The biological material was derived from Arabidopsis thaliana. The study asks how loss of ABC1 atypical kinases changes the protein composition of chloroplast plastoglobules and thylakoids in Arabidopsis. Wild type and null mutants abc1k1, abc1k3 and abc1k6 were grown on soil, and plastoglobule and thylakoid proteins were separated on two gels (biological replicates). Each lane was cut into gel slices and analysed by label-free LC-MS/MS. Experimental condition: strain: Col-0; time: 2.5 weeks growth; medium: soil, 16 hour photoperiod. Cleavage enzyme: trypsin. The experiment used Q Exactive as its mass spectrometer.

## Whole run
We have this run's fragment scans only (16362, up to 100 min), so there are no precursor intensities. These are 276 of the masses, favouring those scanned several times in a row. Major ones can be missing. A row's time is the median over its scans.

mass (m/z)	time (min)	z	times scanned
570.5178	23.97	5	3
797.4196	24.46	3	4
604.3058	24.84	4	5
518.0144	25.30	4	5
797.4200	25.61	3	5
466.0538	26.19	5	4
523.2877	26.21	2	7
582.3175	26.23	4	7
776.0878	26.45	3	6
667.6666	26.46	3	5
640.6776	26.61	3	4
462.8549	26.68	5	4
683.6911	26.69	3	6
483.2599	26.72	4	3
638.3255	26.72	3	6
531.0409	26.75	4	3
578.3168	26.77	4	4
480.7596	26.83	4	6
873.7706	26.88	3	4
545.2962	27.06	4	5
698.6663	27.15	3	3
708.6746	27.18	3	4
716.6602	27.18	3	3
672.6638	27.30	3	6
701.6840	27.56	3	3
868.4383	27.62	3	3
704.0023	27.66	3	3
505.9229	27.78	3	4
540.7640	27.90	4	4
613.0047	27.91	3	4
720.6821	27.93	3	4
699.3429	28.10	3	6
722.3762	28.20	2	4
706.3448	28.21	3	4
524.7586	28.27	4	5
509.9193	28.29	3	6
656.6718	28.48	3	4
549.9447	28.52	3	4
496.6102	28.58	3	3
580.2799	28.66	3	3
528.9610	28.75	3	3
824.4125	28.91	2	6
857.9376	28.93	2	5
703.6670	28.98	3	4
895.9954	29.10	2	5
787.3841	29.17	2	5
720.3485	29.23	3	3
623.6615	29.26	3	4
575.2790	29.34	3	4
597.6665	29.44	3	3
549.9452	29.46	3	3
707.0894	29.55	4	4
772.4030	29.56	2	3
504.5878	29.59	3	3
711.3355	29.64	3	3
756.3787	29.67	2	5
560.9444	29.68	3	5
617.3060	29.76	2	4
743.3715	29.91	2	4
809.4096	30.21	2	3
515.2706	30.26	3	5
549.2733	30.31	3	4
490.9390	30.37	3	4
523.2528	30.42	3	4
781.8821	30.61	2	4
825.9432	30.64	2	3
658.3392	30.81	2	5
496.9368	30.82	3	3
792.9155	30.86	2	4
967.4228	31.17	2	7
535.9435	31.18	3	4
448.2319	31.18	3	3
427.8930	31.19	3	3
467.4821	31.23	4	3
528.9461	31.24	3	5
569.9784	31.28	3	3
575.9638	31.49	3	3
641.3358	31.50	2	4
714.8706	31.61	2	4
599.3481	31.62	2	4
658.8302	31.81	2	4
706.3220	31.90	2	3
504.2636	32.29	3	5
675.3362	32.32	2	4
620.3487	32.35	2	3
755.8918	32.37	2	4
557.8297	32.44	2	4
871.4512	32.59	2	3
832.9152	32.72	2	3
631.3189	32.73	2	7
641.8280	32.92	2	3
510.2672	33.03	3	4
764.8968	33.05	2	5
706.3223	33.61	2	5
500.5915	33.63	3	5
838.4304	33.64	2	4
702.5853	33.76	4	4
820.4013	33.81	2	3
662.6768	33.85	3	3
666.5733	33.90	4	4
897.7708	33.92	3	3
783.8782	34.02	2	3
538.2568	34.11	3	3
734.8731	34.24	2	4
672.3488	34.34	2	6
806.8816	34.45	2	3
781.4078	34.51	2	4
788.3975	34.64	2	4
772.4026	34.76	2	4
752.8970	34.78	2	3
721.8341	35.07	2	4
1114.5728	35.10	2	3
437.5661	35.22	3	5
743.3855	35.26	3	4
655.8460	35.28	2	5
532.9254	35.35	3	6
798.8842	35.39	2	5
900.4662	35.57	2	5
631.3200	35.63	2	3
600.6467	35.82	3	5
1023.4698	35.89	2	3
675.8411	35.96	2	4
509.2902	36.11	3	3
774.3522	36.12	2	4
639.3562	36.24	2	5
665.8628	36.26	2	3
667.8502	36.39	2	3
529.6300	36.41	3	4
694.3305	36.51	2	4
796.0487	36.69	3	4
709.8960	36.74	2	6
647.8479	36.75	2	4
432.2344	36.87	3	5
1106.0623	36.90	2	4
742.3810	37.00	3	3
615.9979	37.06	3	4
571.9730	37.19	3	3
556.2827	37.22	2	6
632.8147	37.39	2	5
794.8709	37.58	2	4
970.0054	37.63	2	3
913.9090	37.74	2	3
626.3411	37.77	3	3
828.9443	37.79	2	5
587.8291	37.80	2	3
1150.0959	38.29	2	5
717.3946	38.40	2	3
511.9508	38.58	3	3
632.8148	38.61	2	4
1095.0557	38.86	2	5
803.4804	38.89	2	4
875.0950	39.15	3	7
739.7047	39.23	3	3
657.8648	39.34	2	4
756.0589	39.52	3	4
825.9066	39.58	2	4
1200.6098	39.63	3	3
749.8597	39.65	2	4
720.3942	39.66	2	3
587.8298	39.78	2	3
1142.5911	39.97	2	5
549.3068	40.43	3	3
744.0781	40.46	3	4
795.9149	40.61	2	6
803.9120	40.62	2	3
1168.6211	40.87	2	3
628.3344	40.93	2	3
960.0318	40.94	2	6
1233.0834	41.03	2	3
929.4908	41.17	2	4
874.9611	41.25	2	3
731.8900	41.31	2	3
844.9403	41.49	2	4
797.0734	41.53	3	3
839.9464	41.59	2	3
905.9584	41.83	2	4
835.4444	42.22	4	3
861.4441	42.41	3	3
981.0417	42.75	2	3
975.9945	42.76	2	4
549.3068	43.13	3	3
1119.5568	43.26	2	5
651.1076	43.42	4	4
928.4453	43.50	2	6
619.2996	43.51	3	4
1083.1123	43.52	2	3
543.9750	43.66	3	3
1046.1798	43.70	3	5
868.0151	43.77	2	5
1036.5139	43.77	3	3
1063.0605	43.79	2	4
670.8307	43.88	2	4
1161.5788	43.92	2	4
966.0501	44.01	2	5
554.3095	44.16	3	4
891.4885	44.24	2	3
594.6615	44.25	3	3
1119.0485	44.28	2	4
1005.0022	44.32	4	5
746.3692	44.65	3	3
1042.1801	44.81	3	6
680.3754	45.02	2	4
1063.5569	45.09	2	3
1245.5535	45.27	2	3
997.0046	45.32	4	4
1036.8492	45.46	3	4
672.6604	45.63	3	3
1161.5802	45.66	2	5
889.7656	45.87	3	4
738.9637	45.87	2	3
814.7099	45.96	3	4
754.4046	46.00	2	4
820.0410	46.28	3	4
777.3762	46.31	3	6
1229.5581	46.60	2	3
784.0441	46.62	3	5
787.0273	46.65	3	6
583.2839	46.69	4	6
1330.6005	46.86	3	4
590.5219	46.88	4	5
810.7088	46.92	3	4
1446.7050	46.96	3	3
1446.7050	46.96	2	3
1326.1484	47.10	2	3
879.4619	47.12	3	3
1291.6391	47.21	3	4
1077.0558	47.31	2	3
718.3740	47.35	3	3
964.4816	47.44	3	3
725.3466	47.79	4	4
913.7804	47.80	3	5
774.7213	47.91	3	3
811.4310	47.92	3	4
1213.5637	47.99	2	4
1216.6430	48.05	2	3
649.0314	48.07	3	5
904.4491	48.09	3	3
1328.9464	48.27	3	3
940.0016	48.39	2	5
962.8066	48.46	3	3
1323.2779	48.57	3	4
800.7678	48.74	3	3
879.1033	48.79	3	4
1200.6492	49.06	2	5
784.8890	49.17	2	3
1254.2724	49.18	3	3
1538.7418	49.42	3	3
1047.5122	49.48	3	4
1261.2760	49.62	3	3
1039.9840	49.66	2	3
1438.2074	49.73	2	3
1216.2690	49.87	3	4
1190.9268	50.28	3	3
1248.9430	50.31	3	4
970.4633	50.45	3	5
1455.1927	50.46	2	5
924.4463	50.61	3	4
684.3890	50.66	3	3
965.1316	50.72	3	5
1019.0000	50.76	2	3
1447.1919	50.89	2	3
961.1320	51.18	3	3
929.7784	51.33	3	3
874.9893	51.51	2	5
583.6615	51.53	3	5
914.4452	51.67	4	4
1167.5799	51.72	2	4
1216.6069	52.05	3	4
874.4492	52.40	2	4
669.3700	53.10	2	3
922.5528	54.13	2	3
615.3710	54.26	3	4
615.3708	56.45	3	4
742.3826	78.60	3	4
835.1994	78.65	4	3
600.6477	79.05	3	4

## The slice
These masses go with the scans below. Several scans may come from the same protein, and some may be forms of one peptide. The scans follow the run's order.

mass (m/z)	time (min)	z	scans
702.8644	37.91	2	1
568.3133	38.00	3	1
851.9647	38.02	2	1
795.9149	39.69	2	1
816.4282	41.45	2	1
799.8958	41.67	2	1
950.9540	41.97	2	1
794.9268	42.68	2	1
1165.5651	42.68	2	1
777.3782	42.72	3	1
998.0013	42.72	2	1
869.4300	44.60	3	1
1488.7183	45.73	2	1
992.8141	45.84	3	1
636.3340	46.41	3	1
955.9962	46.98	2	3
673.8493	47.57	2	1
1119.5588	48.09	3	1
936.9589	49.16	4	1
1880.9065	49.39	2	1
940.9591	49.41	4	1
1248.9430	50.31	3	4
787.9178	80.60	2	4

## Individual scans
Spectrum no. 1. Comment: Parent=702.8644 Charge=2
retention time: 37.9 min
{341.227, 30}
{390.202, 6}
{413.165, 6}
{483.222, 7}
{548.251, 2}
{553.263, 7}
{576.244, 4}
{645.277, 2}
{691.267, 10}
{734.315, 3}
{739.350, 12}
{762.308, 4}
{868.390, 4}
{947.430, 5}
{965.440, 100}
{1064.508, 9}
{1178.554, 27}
Peaks accounted for: 390.202: y4, 483.222: y8^2, 553.263: y5, 576.244: int(PEWY), 739.350: y6, 762.308: int(PEWYDA), 868.390: y7, 947.430: y8-18, 965.440: y8, 1064.508: y9, 1178.554: y10
What it could be:
- IINVPEWYDAGK, 99%

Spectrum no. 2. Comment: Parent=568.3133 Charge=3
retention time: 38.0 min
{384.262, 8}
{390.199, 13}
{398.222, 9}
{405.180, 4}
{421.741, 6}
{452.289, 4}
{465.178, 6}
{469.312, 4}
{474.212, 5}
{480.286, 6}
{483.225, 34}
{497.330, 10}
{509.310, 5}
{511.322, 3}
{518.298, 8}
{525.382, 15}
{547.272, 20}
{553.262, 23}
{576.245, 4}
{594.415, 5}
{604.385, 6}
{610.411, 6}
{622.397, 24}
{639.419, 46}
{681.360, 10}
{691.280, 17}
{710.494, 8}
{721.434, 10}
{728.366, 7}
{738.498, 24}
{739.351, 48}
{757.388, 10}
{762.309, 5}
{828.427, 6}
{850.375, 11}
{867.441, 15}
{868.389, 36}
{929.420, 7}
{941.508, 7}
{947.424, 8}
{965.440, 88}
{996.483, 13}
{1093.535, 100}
Relative to scan 1, this peptide measures about 298.20 Da heavier. Recurring here: that scan's y4, y5, y6, y7, y8 and y8^2.
Peaks accounted for: 390.199: y4, 465.178: int(WYD), 474.212: y8-18^2, 483.225: y8^2, 525.382: b5, 553.262: y5, 576.245: int(PEWY), 622.397: b6-17, 639.419: b6, 691.280: int(PEWYD), 710.494: a7, 738.498: b7, 739.351: y6, 762.309: int(PEWYDA), 850.375: y7-18, 868.389: y7, 947.424: y8-18, 965.440: y8
What it could be:
- KIGIINVPEWYDAGK, 99%

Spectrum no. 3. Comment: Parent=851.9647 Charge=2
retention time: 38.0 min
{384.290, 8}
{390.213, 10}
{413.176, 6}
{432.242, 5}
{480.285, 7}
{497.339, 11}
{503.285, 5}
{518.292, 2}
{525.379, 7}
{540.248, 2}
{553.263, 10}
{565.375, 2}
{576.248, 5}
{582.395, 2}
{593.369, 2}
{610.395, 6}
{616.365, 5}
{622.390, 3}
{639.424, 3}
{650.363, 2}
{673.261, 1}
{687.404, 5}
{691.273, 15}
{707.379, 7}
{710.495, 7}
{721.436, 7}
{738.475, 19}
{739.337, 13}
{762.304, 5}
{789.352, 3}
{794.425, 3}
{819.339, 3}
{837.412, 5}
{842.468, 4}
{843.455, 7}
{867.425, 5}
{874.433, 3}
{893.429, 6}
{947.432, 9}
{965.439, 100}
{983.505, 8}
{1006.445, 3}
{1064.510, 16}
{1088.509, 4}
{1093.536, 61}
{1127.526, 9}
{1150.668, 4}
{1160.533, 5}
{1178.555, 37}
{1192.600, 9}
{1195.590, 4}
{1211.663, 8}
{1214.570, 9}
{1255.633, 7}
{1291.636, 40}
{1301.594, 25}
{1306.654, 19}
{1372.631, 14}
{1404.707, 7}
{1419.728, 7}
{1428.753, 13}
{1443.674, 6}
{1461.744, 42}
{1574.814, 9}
The same neutral mass as scan 2, at another charge and at about the same time. Shared peaks include that scan's b5, b6, y5, y6 and y8.
Peaks accounted for: 525.379: b5, 553.263: y5, 576.248: int(PEWY), 622.390: b6-17, 639.424: b6, 691.273: int(PEWYD), 739.337: y6, 843.455: parent-17^2, 947.432: y8-18, 965.439: y8, 1064.510: y9, 1150.668: b10, 1160.533: y10-18, 1178.555: y10, 1291.636: y11, 1404.707: y12, 1428.753: b12, 1461.744: y13, 1574.814: y14
What it could be:
- KIGIINVPEWYDAGK, 99%

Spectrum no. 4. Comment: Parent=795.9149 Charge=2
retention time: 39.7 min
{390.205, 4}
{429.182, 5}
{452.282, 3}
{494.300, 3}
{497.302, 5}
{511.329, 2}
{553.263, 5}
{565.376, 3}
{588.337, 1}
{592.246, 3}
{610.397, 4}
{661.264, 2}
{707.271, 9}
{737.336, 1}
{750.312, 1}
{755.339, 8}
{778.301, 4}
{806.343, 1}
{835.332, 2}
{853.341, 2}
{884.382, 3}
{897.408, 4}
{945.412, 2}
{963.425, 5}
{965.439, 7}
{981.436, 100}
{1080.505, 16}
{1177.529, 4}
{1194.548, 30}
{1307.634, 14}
Peaks accounted for: 429.182: int(PEW[+15.9949]), 494.300: b5-17, 511.329: b5, 553.263: y5, 592.246: int(PEW[+15.9949]Y), 610.397: b6, 707.271: int(PEW[+15.9949]YD), 755.339: y6, 884.382: y7, 963.425: y8-18, 981.436: y8, 1080.505: y9, 1177.529: y10-17, 1194.548: y10, 1307.634: y11
What it could be:
- IGIINVPEW[+15.9949]YDAGK, 90%

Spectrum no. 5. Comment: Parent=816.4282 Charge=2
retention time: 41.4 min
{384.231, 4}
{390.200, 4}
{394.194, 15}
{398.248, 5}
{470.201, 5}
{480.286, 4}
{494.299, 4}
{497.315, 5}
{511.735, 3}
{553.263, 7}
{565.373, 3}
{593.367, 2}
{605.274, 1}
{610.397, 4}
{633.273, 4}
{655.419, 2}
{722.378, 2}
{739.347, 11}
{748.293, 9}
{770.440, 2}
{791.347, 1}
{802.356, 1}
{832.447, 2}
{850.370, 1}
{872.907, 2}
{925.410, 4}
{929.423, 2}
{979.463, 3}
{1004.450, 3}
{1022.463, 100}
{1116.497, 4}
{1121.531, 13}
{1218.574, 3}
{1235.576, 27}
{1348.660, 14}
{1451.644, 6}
Compared with scan 4, the neutral mass is about 41.03 Da heavier. The peaks in common include scan 4's b6 and y5. Moved by the same mass: that scan's y7 to 925.410, y8 to 1022.463, y9 to 1121.531, y10 to 1235.576, y11 to 1348.660.
Peaks accounted for: 390.200: y4, 494.299: b5-17, 511.735: y8^2, 553.263: y5, 593.367: b6-17, 610.397: b6, 633.273: int(PE[+57.0215]WY), 722.378: y12-18^2, 739.347: y6, 748.293: int(PE[+57.0215]WYD), 925.410: y7, 1004.450: y8-18, 1022.463: y8, 1121.531: y9, 1235.576: y10, 1348.660: y11
What it could be:
- IGIINVPE[+57.0215]WYDAGK, 90%

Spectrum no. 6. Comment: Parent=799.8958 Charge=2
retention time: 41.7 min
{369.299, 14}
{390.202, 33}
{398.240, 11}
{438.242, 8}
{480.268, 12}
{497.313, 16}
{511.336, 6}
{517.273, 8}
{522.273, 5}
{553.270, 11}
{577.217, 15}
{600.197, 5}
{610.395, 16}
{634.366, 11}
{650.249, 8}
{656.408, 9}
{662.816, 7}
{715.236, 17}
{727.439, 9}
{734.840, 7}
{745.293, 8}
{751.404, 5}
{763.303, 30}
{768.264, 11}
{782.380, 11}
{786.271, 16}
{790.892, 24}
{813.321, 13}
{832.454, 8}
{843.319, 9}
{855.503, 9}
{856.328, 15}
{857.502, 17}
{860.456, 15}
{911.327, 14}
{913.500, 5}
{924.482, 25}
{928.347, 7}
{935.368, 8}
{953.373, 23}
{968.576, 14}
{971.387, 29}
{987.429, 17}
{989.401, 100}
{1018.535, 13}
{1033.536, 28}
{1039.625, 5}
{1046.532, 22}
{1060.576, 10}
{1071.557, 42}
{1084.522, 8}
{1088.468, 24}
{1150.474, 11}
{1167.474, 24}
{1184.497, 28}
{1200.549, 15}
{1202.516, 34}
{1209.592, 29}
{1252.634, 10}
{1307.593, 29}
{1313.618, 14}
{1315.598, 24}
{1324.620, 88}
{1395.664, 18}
Against scan 5, this peptide measures about 33.06 Da lighter. Shared peaks include scan 5's b6, y4 and y5. Shifted by that mass: that scan's y8 to 989.401, y9 to 1088.468, y10 to 1202.516, y11 to 1315.598.
Peaks accounted for: 390.202: y4, 398.240: int(GIIN), 553.270: y5, 610.395: b6, 715.236: int(PE[+23.9581]WYD), 734.840: y13-17^2, 786.271: int(PE[+23.9581]WYDA), 790.892: parent-18^2, 832.454: a8, 860.456: b8, 971.387: y8-18, 989.401: y8, 1018.535: a9, 1046.532: b9, 1088.468: y9, 1184.497: y10-18, 1202.516: y10, 1209.592: b10, 1307.593: b11-17, 1315.598: y11, 1324.620: b11, 1395.664: b12
What it could be:
- IGIINVPEWYDAGK + an aluminium ion in place of three protons (+23.958 Da) (site open), 90%

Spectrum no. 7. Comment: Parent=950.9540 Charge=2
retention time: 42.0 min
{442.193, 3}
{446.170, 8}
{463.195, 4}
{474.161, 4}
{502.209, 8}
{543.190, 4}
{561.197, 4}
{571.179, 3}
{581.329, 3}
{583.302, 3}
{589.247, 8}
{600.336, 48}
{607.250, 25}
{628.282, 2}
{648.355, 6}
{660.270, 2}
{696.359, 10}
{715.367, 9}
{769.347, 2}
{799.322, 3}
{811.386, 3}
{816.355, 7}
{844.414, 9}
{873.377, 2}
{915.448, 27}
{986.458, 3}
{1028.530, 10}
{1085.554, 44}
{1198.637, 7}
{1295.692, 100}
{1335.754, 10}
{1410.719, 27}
Peaks accounted for: 474.161: b5-17, 581.329: int(PLGLAE), 600.336: y5, 648.355: y12^2, 715.367: y6, 799.322: b8-17, 816.355: b8, 844.414: y7, 873.377: b9, 915.448: y8, 986.458: b10, 1028.530: y9, 1085.554: y10, 1198.637: y11, 1295.692: y12, 1410.719: y13
What it could be:
- GDNGFDPLGLAEDPENLK, 99%

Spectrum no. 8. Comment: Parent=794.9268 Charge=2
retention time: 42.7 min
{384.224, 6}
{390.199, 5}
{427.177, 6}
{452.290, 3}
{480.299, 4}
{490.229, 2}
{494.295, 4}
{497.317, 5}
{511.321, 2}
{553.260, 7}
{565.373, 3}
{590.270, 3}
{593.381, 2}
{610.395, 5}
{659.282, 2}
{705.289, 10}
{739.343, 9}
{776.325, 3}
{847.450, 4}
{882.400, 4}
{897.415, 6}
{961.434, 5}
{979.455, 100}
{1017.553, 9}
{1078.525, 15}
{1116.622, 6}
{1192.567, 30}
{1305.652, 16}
Against scan 5, the neutral mass is about 43.00 Da lighter. Recurring here: scan 5's b6, y4, y5 and y6. Shifted by that mass, divided by the ion's charge: scan 5's y7 to 882.400, y8 to 979.455, y8^2 to 490.229, y9 to 1078.525, y10 to 1192.567.
Peaks accounted for: 390.199: y4, 490.229: y8^2, 494.295: b5-17, 511.321: b5, 553.260: y5, 610.395: b6, 705.289: int(PE[+14.0157]WYD), 739.343: y6, 776.325: int(PE[+14.0157]WYDA), 882.400: y7, 979.455: y8, 1078.525: y9, 1192.567: y10, 1305.652: y11
What it could be:
- IGIINVPE[+14.0157]WYDAGK, 90%

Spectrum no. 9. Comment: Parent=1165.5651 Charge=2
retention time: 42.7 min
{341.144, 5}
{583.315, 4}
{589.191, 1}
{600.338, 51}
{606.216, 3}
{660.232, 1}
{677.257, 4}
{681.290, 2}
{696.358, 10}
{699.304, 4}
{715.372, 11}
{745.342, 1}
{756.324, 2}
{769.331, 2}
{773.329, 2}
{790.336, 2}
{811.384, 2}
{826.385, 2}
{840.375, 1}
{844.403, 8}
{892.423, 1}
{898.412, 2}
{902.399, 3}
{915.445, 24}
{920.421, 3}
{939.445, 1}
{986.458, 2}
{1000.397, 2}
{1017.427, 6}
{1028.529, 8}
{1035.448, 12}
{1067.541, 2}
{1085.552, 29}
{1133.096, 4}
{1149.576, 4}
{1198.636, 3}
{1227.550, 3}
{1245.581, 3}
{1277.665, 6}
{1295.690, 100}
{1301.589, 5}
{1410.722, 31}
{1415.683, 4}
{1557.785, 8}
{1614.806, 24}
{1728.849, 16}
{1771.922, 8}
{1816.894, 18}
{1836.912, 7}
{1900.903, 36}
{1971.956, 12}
Against scan 7, this peptide measures about 429.22 Da heavier. The peaks in common include that scan's y6, y7, y8, y9, y10, y11, y12 and y13. Moved by the same mass: that scan's b8 to 1245.581 (b13 here), b10 to 1415.683 (b15 here).
Peaks accounted for: 341.144: int(PEN), 583.315: y5-17, 600.338: y5, 699.304: b8-17, 715.372: y6, 756.324: b9-17, 844.403: y7, 892.423: a10, 898.412: y8-17, 902.399: b10-18, 915.445: y8, 920.421: b10, 1017.427: b11-18, 1028.529: y9, 1035.448: b11, 1067.541: y10-18, 1085.552: y10, 1198.636: y11, 1245.581: b13, 1295.690: y12, 1410.722: y13, 1415.683: b15, 1557.785: y14, 1614.806: y15, 1728.849: y16, 1900.903: y18, 1971.956: y19
What it could be:
- TGSLAGDNGFDPLGLAEDPENLK, 99%

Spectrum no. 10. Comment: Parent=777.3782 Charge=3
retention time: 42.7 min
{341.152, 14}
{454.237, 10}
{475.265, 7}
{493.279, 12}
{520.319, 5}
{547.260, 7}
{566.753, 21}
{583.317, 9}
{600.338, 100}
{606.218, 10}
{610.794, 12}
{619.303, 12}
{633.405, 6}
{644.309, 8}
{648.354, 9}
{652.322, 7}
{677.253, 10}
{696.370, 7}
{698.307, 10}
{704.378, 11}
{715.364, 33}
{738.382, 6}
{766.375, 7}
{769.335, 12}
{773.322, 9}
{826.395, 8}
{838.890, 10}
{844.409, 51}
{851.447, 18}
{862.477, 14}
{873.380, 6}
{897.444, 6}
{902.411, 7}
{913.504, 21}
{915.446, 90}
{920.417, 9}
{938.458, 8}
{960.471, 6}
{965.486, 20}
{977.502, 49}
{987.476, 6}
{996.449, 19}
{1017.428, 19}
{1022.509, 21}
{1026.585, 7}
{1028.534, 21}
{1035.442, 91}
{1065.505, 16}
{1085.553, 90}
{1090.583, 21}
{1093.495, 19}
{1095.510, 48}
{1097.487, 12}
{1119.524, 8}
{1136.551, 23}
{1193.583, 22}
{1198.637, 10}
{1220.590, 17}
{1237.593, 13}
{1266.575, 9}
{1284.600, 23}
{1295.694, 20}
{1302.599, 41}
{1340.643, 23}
Same neutral mass as scan 9, in a different charge state and at about the same time. The peaks in common include scan 9's y5, y6, y7, y8, y9, y10, y11 and y12.
Peaks accounted for: 583.317: y5-17, 600.338: y5, 648.354: y12^2, 715.364: y6, 826.395: y7-18, 844.409: y7, 902.411: b10-18, 915.446: y8, 920.417: b10, 1017.428: b11-18, 1028.534: y9, 1035.442: b11, 1085.553: y10, 1198.637: y11, 1284.600: b14-18, 1295.694: y12, 1302.599: b14
What it could be:
- TGSLAGDNGFDPLGLAEDPENLK, 90%

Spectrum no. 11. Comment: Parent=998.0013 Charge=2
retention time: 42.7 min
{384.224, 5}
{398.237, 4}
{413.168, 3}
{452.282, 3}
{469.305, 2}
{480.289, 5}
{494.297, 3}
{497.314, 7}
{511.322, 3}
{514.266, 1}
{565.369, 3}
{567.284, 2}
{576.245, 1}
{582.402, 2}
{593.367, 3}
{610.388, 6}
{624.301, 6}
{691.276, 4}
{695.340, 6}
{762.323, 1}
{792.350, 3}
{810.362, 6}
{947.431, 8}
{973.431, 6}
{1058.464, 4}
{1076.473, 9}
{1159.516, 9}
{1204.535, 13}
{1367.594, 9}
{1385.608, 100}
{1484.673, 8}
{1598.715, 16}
Relative to scan 5, this peptide measures about 363.15 Da heavier. Recurring here: that scan's b6. Shifted by that mass: that scan's y8 to 1385.608 (y11 here), y9 to 1484.673 (y12 here), y10 to 1598.715 (y13 here).
Peaks accounted for: 494.297: b5-17, 511.322: b5, 567.284: y4, 576.245: int(PEWY), 582.402: a6, 593.367: b6-17, 610.388: b6, 624.301: y5, 691.276: int(PEWYD), 695.340: y6, 792.350: y7-18, 810.362: y7, 973.431: y8, 1159.516: y9, 1367.594: y11-18, 1385.608: y11, 1484.673: y12, 1598.715: y13
What it could be:
- IGIINVPEWYDAGKEQY, 99%

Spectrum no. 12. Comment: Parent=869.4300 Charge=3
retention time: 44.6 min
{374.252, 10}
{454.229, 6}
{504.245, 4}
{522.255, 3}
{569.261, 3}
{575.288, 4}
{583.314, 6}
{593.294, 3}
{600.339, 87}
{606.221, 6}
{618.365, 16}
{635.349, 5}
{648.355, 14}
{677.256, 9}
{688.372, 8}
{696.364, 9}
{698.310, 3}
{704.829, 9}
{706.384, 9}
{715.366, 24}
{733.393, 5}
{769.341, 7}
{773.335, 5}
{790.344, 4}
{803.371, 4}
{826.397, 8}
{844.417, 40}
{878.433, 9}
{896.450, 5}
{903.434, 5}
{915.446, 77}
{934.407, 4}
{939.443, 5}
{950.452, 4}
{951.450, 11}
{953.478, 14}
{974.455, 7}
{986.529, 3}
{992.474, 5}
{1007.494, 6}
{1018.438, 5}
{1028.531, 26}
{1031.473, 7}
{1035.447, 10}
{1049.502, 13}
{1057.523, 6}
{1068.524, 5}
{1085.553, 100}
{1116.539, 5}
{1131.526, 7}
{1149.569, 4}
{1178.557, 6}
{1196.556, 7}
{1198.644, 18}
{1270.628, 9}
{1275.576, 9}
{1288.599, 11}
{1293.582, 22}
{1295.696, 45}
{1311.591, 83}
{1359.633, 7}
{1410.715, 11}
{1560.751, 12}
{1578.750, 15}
Against scan 9, the neutral mass is about 276.15 Da heavier. The peaks in common include that scan's y6, y7, y8, y9, y10, y11, y12 and y13. Shifted by that mass: that scan's b10 to 1196.556 (b12 here), b11 to 1311.591 (b13 here).
Peaks accounted for: 454.229: int(PENL), 504.245: b5-18, 522.255: b5, 583.314: y5-17, 600.339: y5, 635.349: b6, 648.355: y12^2, 688.372: b7-18, 706.384: b7, 715.366: y6, 826.397: y7-18, 844.417: y7, 878.433: b9, 915.446: y8, 974.455: b10-18, 992.474: b10, 1028.531: y9, 1031.473: b11-18, 1049.502: b11, 1068.524: y10-17, 1085.553: y10, 1178.557: b12-18, 1196.556: b12, 1198.644: y11, 1293.582: b13-18, 1295.696: y12, 1311.591: b13, 1410.715: y13, 1560.751: b16-18, 1578.750: b16
What it could be:
- YLTGSLAGDNGFDPLGLAEDPENLK, 99%

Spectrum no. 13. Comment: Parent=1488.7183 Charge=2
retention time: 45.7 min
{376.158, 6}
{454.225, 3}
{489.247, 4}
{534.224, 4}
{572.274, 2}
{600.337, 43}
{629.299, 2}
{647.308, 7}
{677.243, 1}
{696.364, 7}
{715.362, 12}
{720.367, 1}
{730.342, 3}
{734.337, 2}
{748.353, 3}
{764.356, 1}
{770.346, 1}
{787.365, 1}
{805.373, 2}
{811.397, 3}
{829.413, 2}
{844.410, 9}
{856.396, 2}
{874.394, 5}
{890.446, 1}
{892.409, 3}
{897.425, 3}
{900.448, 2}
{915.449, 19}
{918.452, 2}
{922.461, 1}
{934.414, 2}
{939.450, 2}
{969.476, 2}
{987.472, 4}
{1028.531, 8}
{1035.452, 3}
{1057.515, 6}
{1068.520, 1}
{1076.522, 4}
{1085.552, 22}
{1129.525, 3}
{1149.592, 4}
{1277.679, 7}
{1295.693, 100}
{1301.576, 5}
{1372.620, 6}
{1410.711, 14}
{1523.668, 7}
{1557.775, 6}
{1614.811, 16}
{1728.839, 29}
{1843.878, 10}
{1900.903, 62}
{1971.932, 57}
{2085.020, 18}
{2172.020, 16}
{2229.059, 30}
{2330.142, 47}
Relative to scan 12, this peptide measures about 370.15 Da heavier. The peaks in common include scan 12's y5, y6, y7, y8, y9, y10, y12 and y13. Moved by the same mass: scan 12's b5 to 892.409 (b9 here), b7 to 1076.522 (b11 here).
Peaks accounted for: 534.224: b5, 600.337: y5, 629.299: b6-18, 647.308: b6, 715.362: y6, 730.342: b7-18, 748.353: b7, 787.365: b8-18, 805.373: b8, 844.410: y7, 874.394: b9-18, 892.409: b9, 897.425: y8-18, 915.449: y8, 987.472: b10-18, 1028.531: y9, 1068.520: y10-17, 1076.522: b11, 1085.552: y10, 1277.679: y12-18, 1295.693: y12, 1410.711: y13, 1557.775: y14, 1614.811: y15, 1728.839: y16, 1843.878: y17, 1900.903: y18, 1971.932: y19, 2085.020: y20, 2172.020: y21, 2229.059: y22, 2330.142: y23
What it could be:
- ASPDYLTGSLAGDNGFDPLGLAEDPENLK, 99%

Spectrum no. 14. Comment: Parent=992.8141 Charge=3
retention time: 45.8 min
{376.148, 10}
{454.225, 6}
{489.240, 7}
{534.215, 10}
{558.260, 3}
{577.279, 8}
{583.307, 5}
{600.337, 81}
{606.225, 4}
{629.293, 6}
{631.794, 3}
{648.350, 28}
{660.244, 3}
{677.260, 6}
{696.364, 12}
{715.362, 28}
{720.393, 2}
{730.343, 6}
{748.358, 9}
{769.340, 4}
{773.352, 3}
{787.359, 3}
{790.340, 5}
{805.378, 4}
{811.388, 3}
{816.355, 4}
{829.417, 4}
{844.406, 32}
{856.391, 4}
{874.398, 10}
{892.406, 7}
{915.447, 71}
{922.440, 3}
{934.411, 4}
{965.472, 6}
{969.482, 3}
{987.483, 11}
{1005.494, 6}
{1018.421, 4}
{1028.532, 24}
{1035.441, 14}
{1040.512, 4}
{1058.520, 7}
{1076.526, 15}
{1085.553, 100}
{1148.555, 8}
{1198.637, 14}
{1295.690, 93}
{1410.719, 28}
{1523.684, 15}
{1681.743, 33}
The same neutral mass as scan 13, at another charge and at about the same time. The peaks in common include scan 13's y5, y6, y7, y8, y9, y10, y12 and y13.
Peaks accounted for: 489.240: int(PDYL), 583.307: y5-17, 600.337: y5, 629.293: b6-18, 648.350: y12^2, 715.362: y6, 730.343: b7-18, 748.358: b7, 787.359: b8-18, 805.378: b8, 844.406: y7, 874.398: b9-18, 892.406: b9, 915.447: y8, 922.440: y17^2, 987.483: b10-18, 1005.494: b10, 1028.532: y9, 1058.520: b11-18, 1076.526: b11, 1085.553: y10, 1198.637: y11, 1295.690: y12, 1410.719: y13, 1681.743: b17
What it could be:
- ASPDYLTGSLAGDNGFDPLGLAEDPENLK, 99%

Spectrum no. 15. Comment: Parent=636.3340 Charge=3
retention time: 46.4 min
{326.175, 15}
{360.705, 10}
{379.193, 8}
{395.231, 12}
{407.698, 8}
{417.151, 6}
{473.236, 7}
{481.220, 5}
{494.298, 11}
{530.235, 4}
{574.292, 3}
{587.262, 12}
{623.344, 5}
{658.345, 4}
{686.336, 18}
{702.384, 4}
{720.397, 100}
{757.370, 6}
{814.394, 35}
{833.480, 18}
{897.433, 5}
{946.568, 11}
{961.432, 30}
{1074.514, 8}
Peaks accounted for: 360.705: y6^2, 395.231: y3, 494.298: y4, 574.292: int(PEVFT), 587.262: b5, 623.344: y5, 658.345: a6, 686.336: b6, 702.384: y6-18, 720.397: y6, 757.370: b7, 814.394: b8, 833.480: y7, 897.433: b9-64, 946.568: y8, 961.432: b9, 1074.514: b10
What it could be:
- [+27.9949]-WAMLGVAGM[+15.9949]LLPEVFTK, 85%

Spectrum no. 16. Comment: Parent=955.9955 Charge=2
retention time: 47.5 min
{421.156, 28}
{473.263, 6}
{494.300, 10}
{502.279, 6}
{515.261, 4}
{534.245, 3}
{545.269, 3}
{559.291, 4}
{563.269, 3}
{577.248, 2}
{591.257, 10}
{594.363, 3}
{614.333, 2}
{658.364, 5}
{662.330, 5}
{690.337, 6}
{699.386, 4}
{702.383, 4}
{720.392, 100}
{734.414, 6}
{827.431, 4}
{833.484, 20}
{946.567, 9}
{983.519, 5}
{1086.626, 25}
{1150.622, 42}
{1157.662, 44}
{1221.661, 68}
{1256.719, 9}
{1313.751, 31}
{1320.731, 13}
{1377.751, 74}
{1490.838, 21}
Against scan 15, this peptide measures about 4.00 Da heavier. Recurring here: scan 15's y4, y6, y7 and y8. Moved by the same mass: scan 15's b5 to 591.257, b6 to 690.337.
Peaks accounted for: 421.156: b3, 494.300: y4, 534.245: b4, 563.269: a5, 591.257: b5, 690.337: b6, 702.383: y6-18, 720.392: y6, 827.431: y15^2, 833.484: y7, 946.567: y8, 1086.626: y10-64, 1150.622: y10, 1157.662: y11-64, 1221.661: y11, 1313.751: y13-64, 1320.731: y12, 1377.751: y13, 1490.838: y14
What it could be:
- WAM[+31.9898]LGVAGM[+15.9949]LLPEVFTK, 65%
- W[+31.9898]AMLGVAGM[+15.9949]LLPEVFTK, 25%

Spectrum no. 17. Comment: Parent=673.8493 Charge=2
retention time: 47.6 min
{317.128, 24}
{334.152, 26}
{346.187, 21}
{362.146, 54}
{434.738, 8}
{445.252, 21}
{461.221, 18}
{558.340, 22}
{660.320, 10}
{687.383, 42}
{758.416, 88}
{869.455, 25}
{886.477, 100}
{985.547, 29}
Peaks accounted for: 334.152: a2, 346.187: y3, 362.146: b2, 434.738: y8-18^2, 445.252: y4, 461.221: b3, 558.340: y5, 660.320: b5, 687.383: y6, 758.416: y7, 869.455: y8-17, 886.477: y8, 985.547: y9
What it could be:
- [+27.9949]-WFVQAELVNGR, 90%

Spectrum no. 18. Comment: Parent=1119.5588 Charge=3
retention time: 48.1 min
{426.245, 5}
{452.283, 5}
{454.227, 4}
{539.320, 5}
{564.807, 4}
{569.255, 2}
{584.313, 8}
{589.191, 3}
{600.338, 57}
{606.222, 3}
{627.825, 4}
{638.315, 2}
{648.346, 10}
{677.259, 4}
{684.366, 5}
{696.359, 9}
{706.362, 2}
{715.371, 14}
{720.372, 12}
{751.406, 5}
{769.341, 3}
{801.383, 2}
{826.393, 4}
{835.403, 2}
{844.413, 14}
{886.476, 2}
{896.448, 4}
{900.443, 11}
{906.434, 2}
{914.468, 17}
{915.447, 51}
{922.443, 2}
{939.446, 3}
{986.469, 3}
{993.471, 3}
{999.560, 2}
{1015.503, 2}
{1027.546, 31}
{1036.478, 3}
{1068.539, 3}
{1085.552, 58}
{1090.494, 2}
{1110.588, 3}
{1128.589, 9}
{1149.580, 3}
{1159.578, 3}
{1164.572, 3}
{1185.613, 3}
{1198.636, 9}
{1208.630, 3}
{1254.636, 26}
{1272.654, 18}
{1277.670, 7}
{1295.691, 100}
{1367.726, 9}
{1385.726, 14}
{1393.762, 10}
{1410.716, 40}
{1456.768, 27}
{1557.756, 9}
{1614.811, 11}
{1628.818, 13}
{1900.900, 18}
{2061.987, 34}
Relative to scan 13, the neutral mass is about 380.23 Da heavier. The peaks in common include scan 13's y6, y7, y8, y10, y12, y13, y15 and y18. Moved by the same mass: scan 13's b5 to 914.468 (b9 here), b6 to 1027.546 (b10 here), b7 to 1128.589 (b11 here), b8 to 1185.613 (b12 here), b9 to 1272.654 (b13 here).
Peaks accounted for: 452.283: b5, 539.320: b6, 600.338: y5, 648.346: y12^2, 715.371: y6, 751.406: b8, 826.393: y7-18, 844.413: y7, 886.476: a9, 896.448: b9-18, 914.468: b9, 915.447: y8, 922.443: y17^2, 986.469: y19^2, 999.560: a10, 1027.546: b10, 1068.539: y10-17, 1085.552: y10, 1110.588: b11-18, 1128.589: b11, 1185.613: b12, 1198.636: y11, 1254.636: b13-18, 1272.654: b13, 1277.670: y12-18, 1295.691: y12, 1367.726: b14-18, 1385.726: b14, 1410.716: y13, 1456.768: b15, 1614.811: y15, 1628.818: b17, 1900.900: y18, 2061.987: b21
What it could be:
- LPGLASPDYLTGSLAGDNGFDPLGLAEDPENLK, 98%

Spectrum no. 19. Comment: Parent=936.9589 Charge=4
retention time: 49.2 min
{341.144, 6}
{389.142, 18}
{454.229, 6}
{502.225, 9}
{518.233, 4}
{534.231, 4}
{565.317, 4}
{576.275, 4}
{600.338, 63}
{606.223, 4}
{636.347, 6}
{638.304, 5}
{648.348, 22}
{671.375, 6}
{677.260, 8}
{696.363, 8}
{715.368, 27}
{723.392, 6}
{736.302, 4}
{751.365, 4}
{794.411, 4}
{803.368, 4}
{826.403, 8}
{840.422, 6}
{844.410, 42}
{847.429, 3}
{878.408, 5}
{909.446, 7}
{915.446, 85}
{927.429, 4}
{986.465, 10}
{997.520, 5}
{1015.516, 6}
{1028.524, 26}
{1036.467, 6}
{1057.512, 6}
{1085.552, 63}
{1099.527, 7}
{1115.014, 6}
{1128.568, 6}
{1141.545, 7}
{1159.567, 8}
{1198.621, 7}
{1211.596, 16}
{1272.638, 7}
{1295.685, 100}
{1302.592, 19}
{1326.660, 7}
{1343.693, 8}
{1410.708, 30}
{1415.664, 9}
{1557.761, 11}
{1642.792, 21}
Peaks accounted for: 341.144: int(PEN), 389.142: b3, 454.229: int(PENL), 502.225: b4, 600.338: y5, 638.304: b6-18, 648.348: y12^2, 715.368: y6, 751.365: b7-18, 826.403: y7-18, 840.422: b8, 844.410: y7, 909.446: b9-18, 915.446: y8, 986.465: y19^2, 1028.524: y9, 1085.552: y10, 1198.621: y11, 1295.685: y12, 1302.592: b12, 1410.708: y13, 1415.664: b13, 1557.761: y14, 1642.792: b16-18
What it could be:
- GEW[+15.9949]LPGLASPDYLTGSLAGDNGFDPLGLAEDPENLK, 35%

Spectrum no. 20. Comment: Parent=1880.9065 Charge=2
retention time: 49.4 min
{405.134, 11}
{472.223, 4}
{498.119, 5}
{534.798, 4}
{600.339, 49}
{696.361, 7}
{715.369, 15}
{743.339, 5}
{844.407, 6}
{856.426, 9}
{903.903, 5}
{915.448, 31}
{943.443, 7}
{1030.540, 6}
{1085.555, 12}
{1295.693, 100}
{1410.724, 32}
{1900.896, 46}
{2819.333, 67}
Peaks accounted for: 600.339: y5, 715.369: y6, 844.407: y7, 856.426: b8, 915.448: y8, 943.443: b9, 1085.555: y10, 1295.693: y12, 1410.724: y13, 1900.896: y18
What it could be:
- GEW[+31.9898]LPGLASPDYLTGSLAGDNGFDPLGLAEDPENLK, 35%

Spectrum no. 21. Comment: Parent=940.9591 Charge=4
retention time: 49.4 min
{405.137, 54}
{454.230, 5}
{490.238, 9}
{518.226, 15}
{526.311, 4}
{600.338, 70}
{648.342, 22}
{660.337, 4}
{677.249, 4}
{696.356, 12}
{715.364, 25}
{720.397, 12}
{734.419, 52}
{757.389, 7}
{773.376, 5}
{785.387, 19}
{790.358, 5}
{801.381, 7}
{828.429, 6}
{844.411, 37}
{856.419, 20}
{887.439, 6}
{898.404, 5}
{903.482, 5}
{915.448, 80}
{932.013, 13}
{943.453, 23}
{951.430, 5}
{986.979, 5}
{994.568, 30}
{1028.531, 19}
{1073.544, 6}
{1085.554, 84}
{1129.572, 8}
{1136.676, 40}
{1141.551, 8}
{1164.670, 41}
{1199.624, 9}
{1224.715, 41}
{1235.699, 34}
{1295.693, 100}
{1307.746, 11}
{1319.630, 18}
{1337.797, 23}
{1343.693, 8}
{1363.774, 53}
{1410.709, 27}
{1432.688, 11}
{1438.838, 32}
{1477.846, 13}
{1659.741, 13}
Peaks accounted for: 405.137: b3, 454.230: int(PENL), 518.226: b4, 600.338: y5, 648.342: y12^2, 715.364: y6, 757.389: a7, 785.387: b7, 828.429: a8, 844.411: y7, 856.419: b8, 898.404: y8-17, 915.448: y8, 943.453: b9, 1028.531: y9, 1085.554: y10, 1295.693: y12, 1410.709: y13
What it could be:
- GEW[+31.9898]LPGLASPDYLTGSLAGDNGFDPLGLAEDPENLK, 40%

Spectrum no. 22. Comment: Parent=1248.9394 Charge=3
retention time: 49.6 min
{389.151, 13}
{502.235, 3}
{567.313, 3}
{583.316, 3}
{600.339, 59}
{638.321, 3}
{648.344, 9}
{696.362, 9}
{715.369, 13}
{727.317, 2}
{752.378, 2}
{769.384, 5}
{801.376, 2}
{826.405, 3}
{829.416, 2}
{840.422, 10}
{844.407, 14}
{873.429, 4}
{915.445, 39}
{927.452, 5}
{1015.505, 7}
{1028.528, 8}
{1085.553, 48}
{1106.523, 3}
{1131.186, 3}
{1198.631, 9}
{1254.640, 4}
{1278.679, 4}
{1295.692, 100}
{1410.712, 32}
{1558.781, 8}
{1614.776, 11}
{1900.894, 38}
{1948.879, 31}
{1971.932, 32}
Peaks accounted for: 389.151: b3, 502.235: b4, 583.316: y5-17, 600.339: y5, 648.344: y12^2, 715.369: y6, 769.384: b7, 826.405: y7-18, 840.422: b8, 844.407: y7, 915.445: y8, 927.452: b9, 1028.528: y9, 1085.553: y10, 1106.523: y22-17^2, 1198.631: y11, 1278.679: y12-17, 1295.692: y12, 1410.712: y13, 1614.776: y15, 1900.894: y18, 1971.932: y19
What it could be:
- GEW[+15.9949]LPGLASPDYLTGSLAGDNGFDPLGLAEDPENLK, 35%

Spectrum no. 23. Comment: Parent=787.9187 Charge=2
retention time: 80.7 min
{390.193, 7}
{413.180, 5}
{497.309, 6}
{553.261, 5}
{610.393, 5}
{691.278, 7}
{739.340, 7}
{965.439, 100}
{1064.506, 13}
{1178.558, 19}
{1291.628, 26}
Against scan 5, the neutral mass is about 57.02 Da lighter. Recurring here: scan 5's b6, y4, y5 and y6. Shifted by that mass: scan 5's y8 to 965.439, y9 to 1064.506, y10 to 1178.558, y11 to 1291.628.
Peaks accounted for: 390.193: y4, 413.180: int(PEW), 553.261: y5, 610.393: b6, 739.340: y6, 965.439: y8, 1064.506: y9, 1178.558: y10, 1291.628: y11
What it could be:
- IGIINVPEWYDAGK, 99%

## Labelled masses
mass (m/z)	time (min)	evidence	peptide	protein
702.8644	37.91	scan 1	IINVPEWYDAGK	LHCA4
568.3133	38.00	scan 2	KIGIINVPEWYDAGK	LHCA4
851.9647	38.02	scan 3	KIGIINVPEWYDAGK	LHCA4
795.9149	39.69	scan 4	IGIINVPEW[+15.9949]YDAGK	LHCA4
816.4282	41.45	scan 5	IGIINVPE[+57.0215]WYDAGK	LHCA4
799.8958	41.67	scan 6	IGIINVPEWYDAGK + an aluminium ion in place of three protons (+23.958 Da) (site open)	LHCA4
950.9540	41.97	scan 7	GDNGFDPLGLAEDPENLK	LHCA4
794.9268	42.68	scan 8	IGIINVPE[+14.0157]WYDAGK	LHCA4
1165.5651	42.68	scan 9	TGSLAGDNGFDPLGLAEDPENLK	LHCA4
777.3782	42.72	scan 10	TGSLAGDNGFDPLGLAEDPENLK	LHCA4
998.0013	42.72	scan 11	IGIINVPEWYDAGKEQY	LHCA4
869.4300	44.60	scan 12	YLTGSLAGDNGFDPLGLAEDPENLK	LHCA4
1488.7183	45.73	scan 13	ASPDYLTGSLAGDNGFDPLGLAEDPENLK	LHCA4
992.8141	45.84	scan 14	ASPDYLTGSLAGDNGFDPLGLAEDPENLK	LHCA4
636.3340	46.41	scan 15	[+27.9949]-WAMLGVAGM[+15.9949]LLPEVFTK	LHCA4
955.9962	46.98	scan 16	WAM[+31.9898]LGVAGM[+15.9949]LLPEVFTK (site uncertain)	LHCA4
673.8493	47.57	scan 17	[+27.9949]-WFVQAELVNGR	LHCA4
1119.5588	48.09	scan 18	LPGLASPDYLTGSLAGDNGFDPLGLAEDPENLK	LHCA4
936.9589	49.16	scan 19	GEW[+15.9949]LPGLASPDYLTGSLAGDNGFDPLGLAEDPENLK (only a guess)	LHCA4, if the peptide is right
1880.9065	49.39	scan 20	GEW[+31.9898]LPGLASPDYLTGSLAGDNGFDPLGLAEDPENLK (only a guess)	LHCA4, if the peptide is right
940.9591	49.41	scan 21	GEW[+31.9898]LPGLASPDYLTGSLAGDNGFDPLGLAEDPENLK (only a guess)	LHCA4, if the peptide is right
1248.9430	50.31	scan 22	GEW[+15.9949]LPGLASPDYLTGSLAGDNGFDPLGLAEDPENLK (only a guess)	LHCA4, if the peptide is right
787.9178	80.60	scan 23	IGIINVPEWYDAGK	LHCA4

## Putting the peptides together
- Scans 1, 2, 3, 4, 5, 6, 7, 8, 9, 10, 11, 12, 13, 14, 15, 16, 17, 18 and 23: 11 peptides of Chlorophyll a-b binding protein 4, chloroplastic (LHCA4, P27521). These scans cover residues 58-135 of its 251 residues. Scans 19, 20, 21 and 22 may belong here too.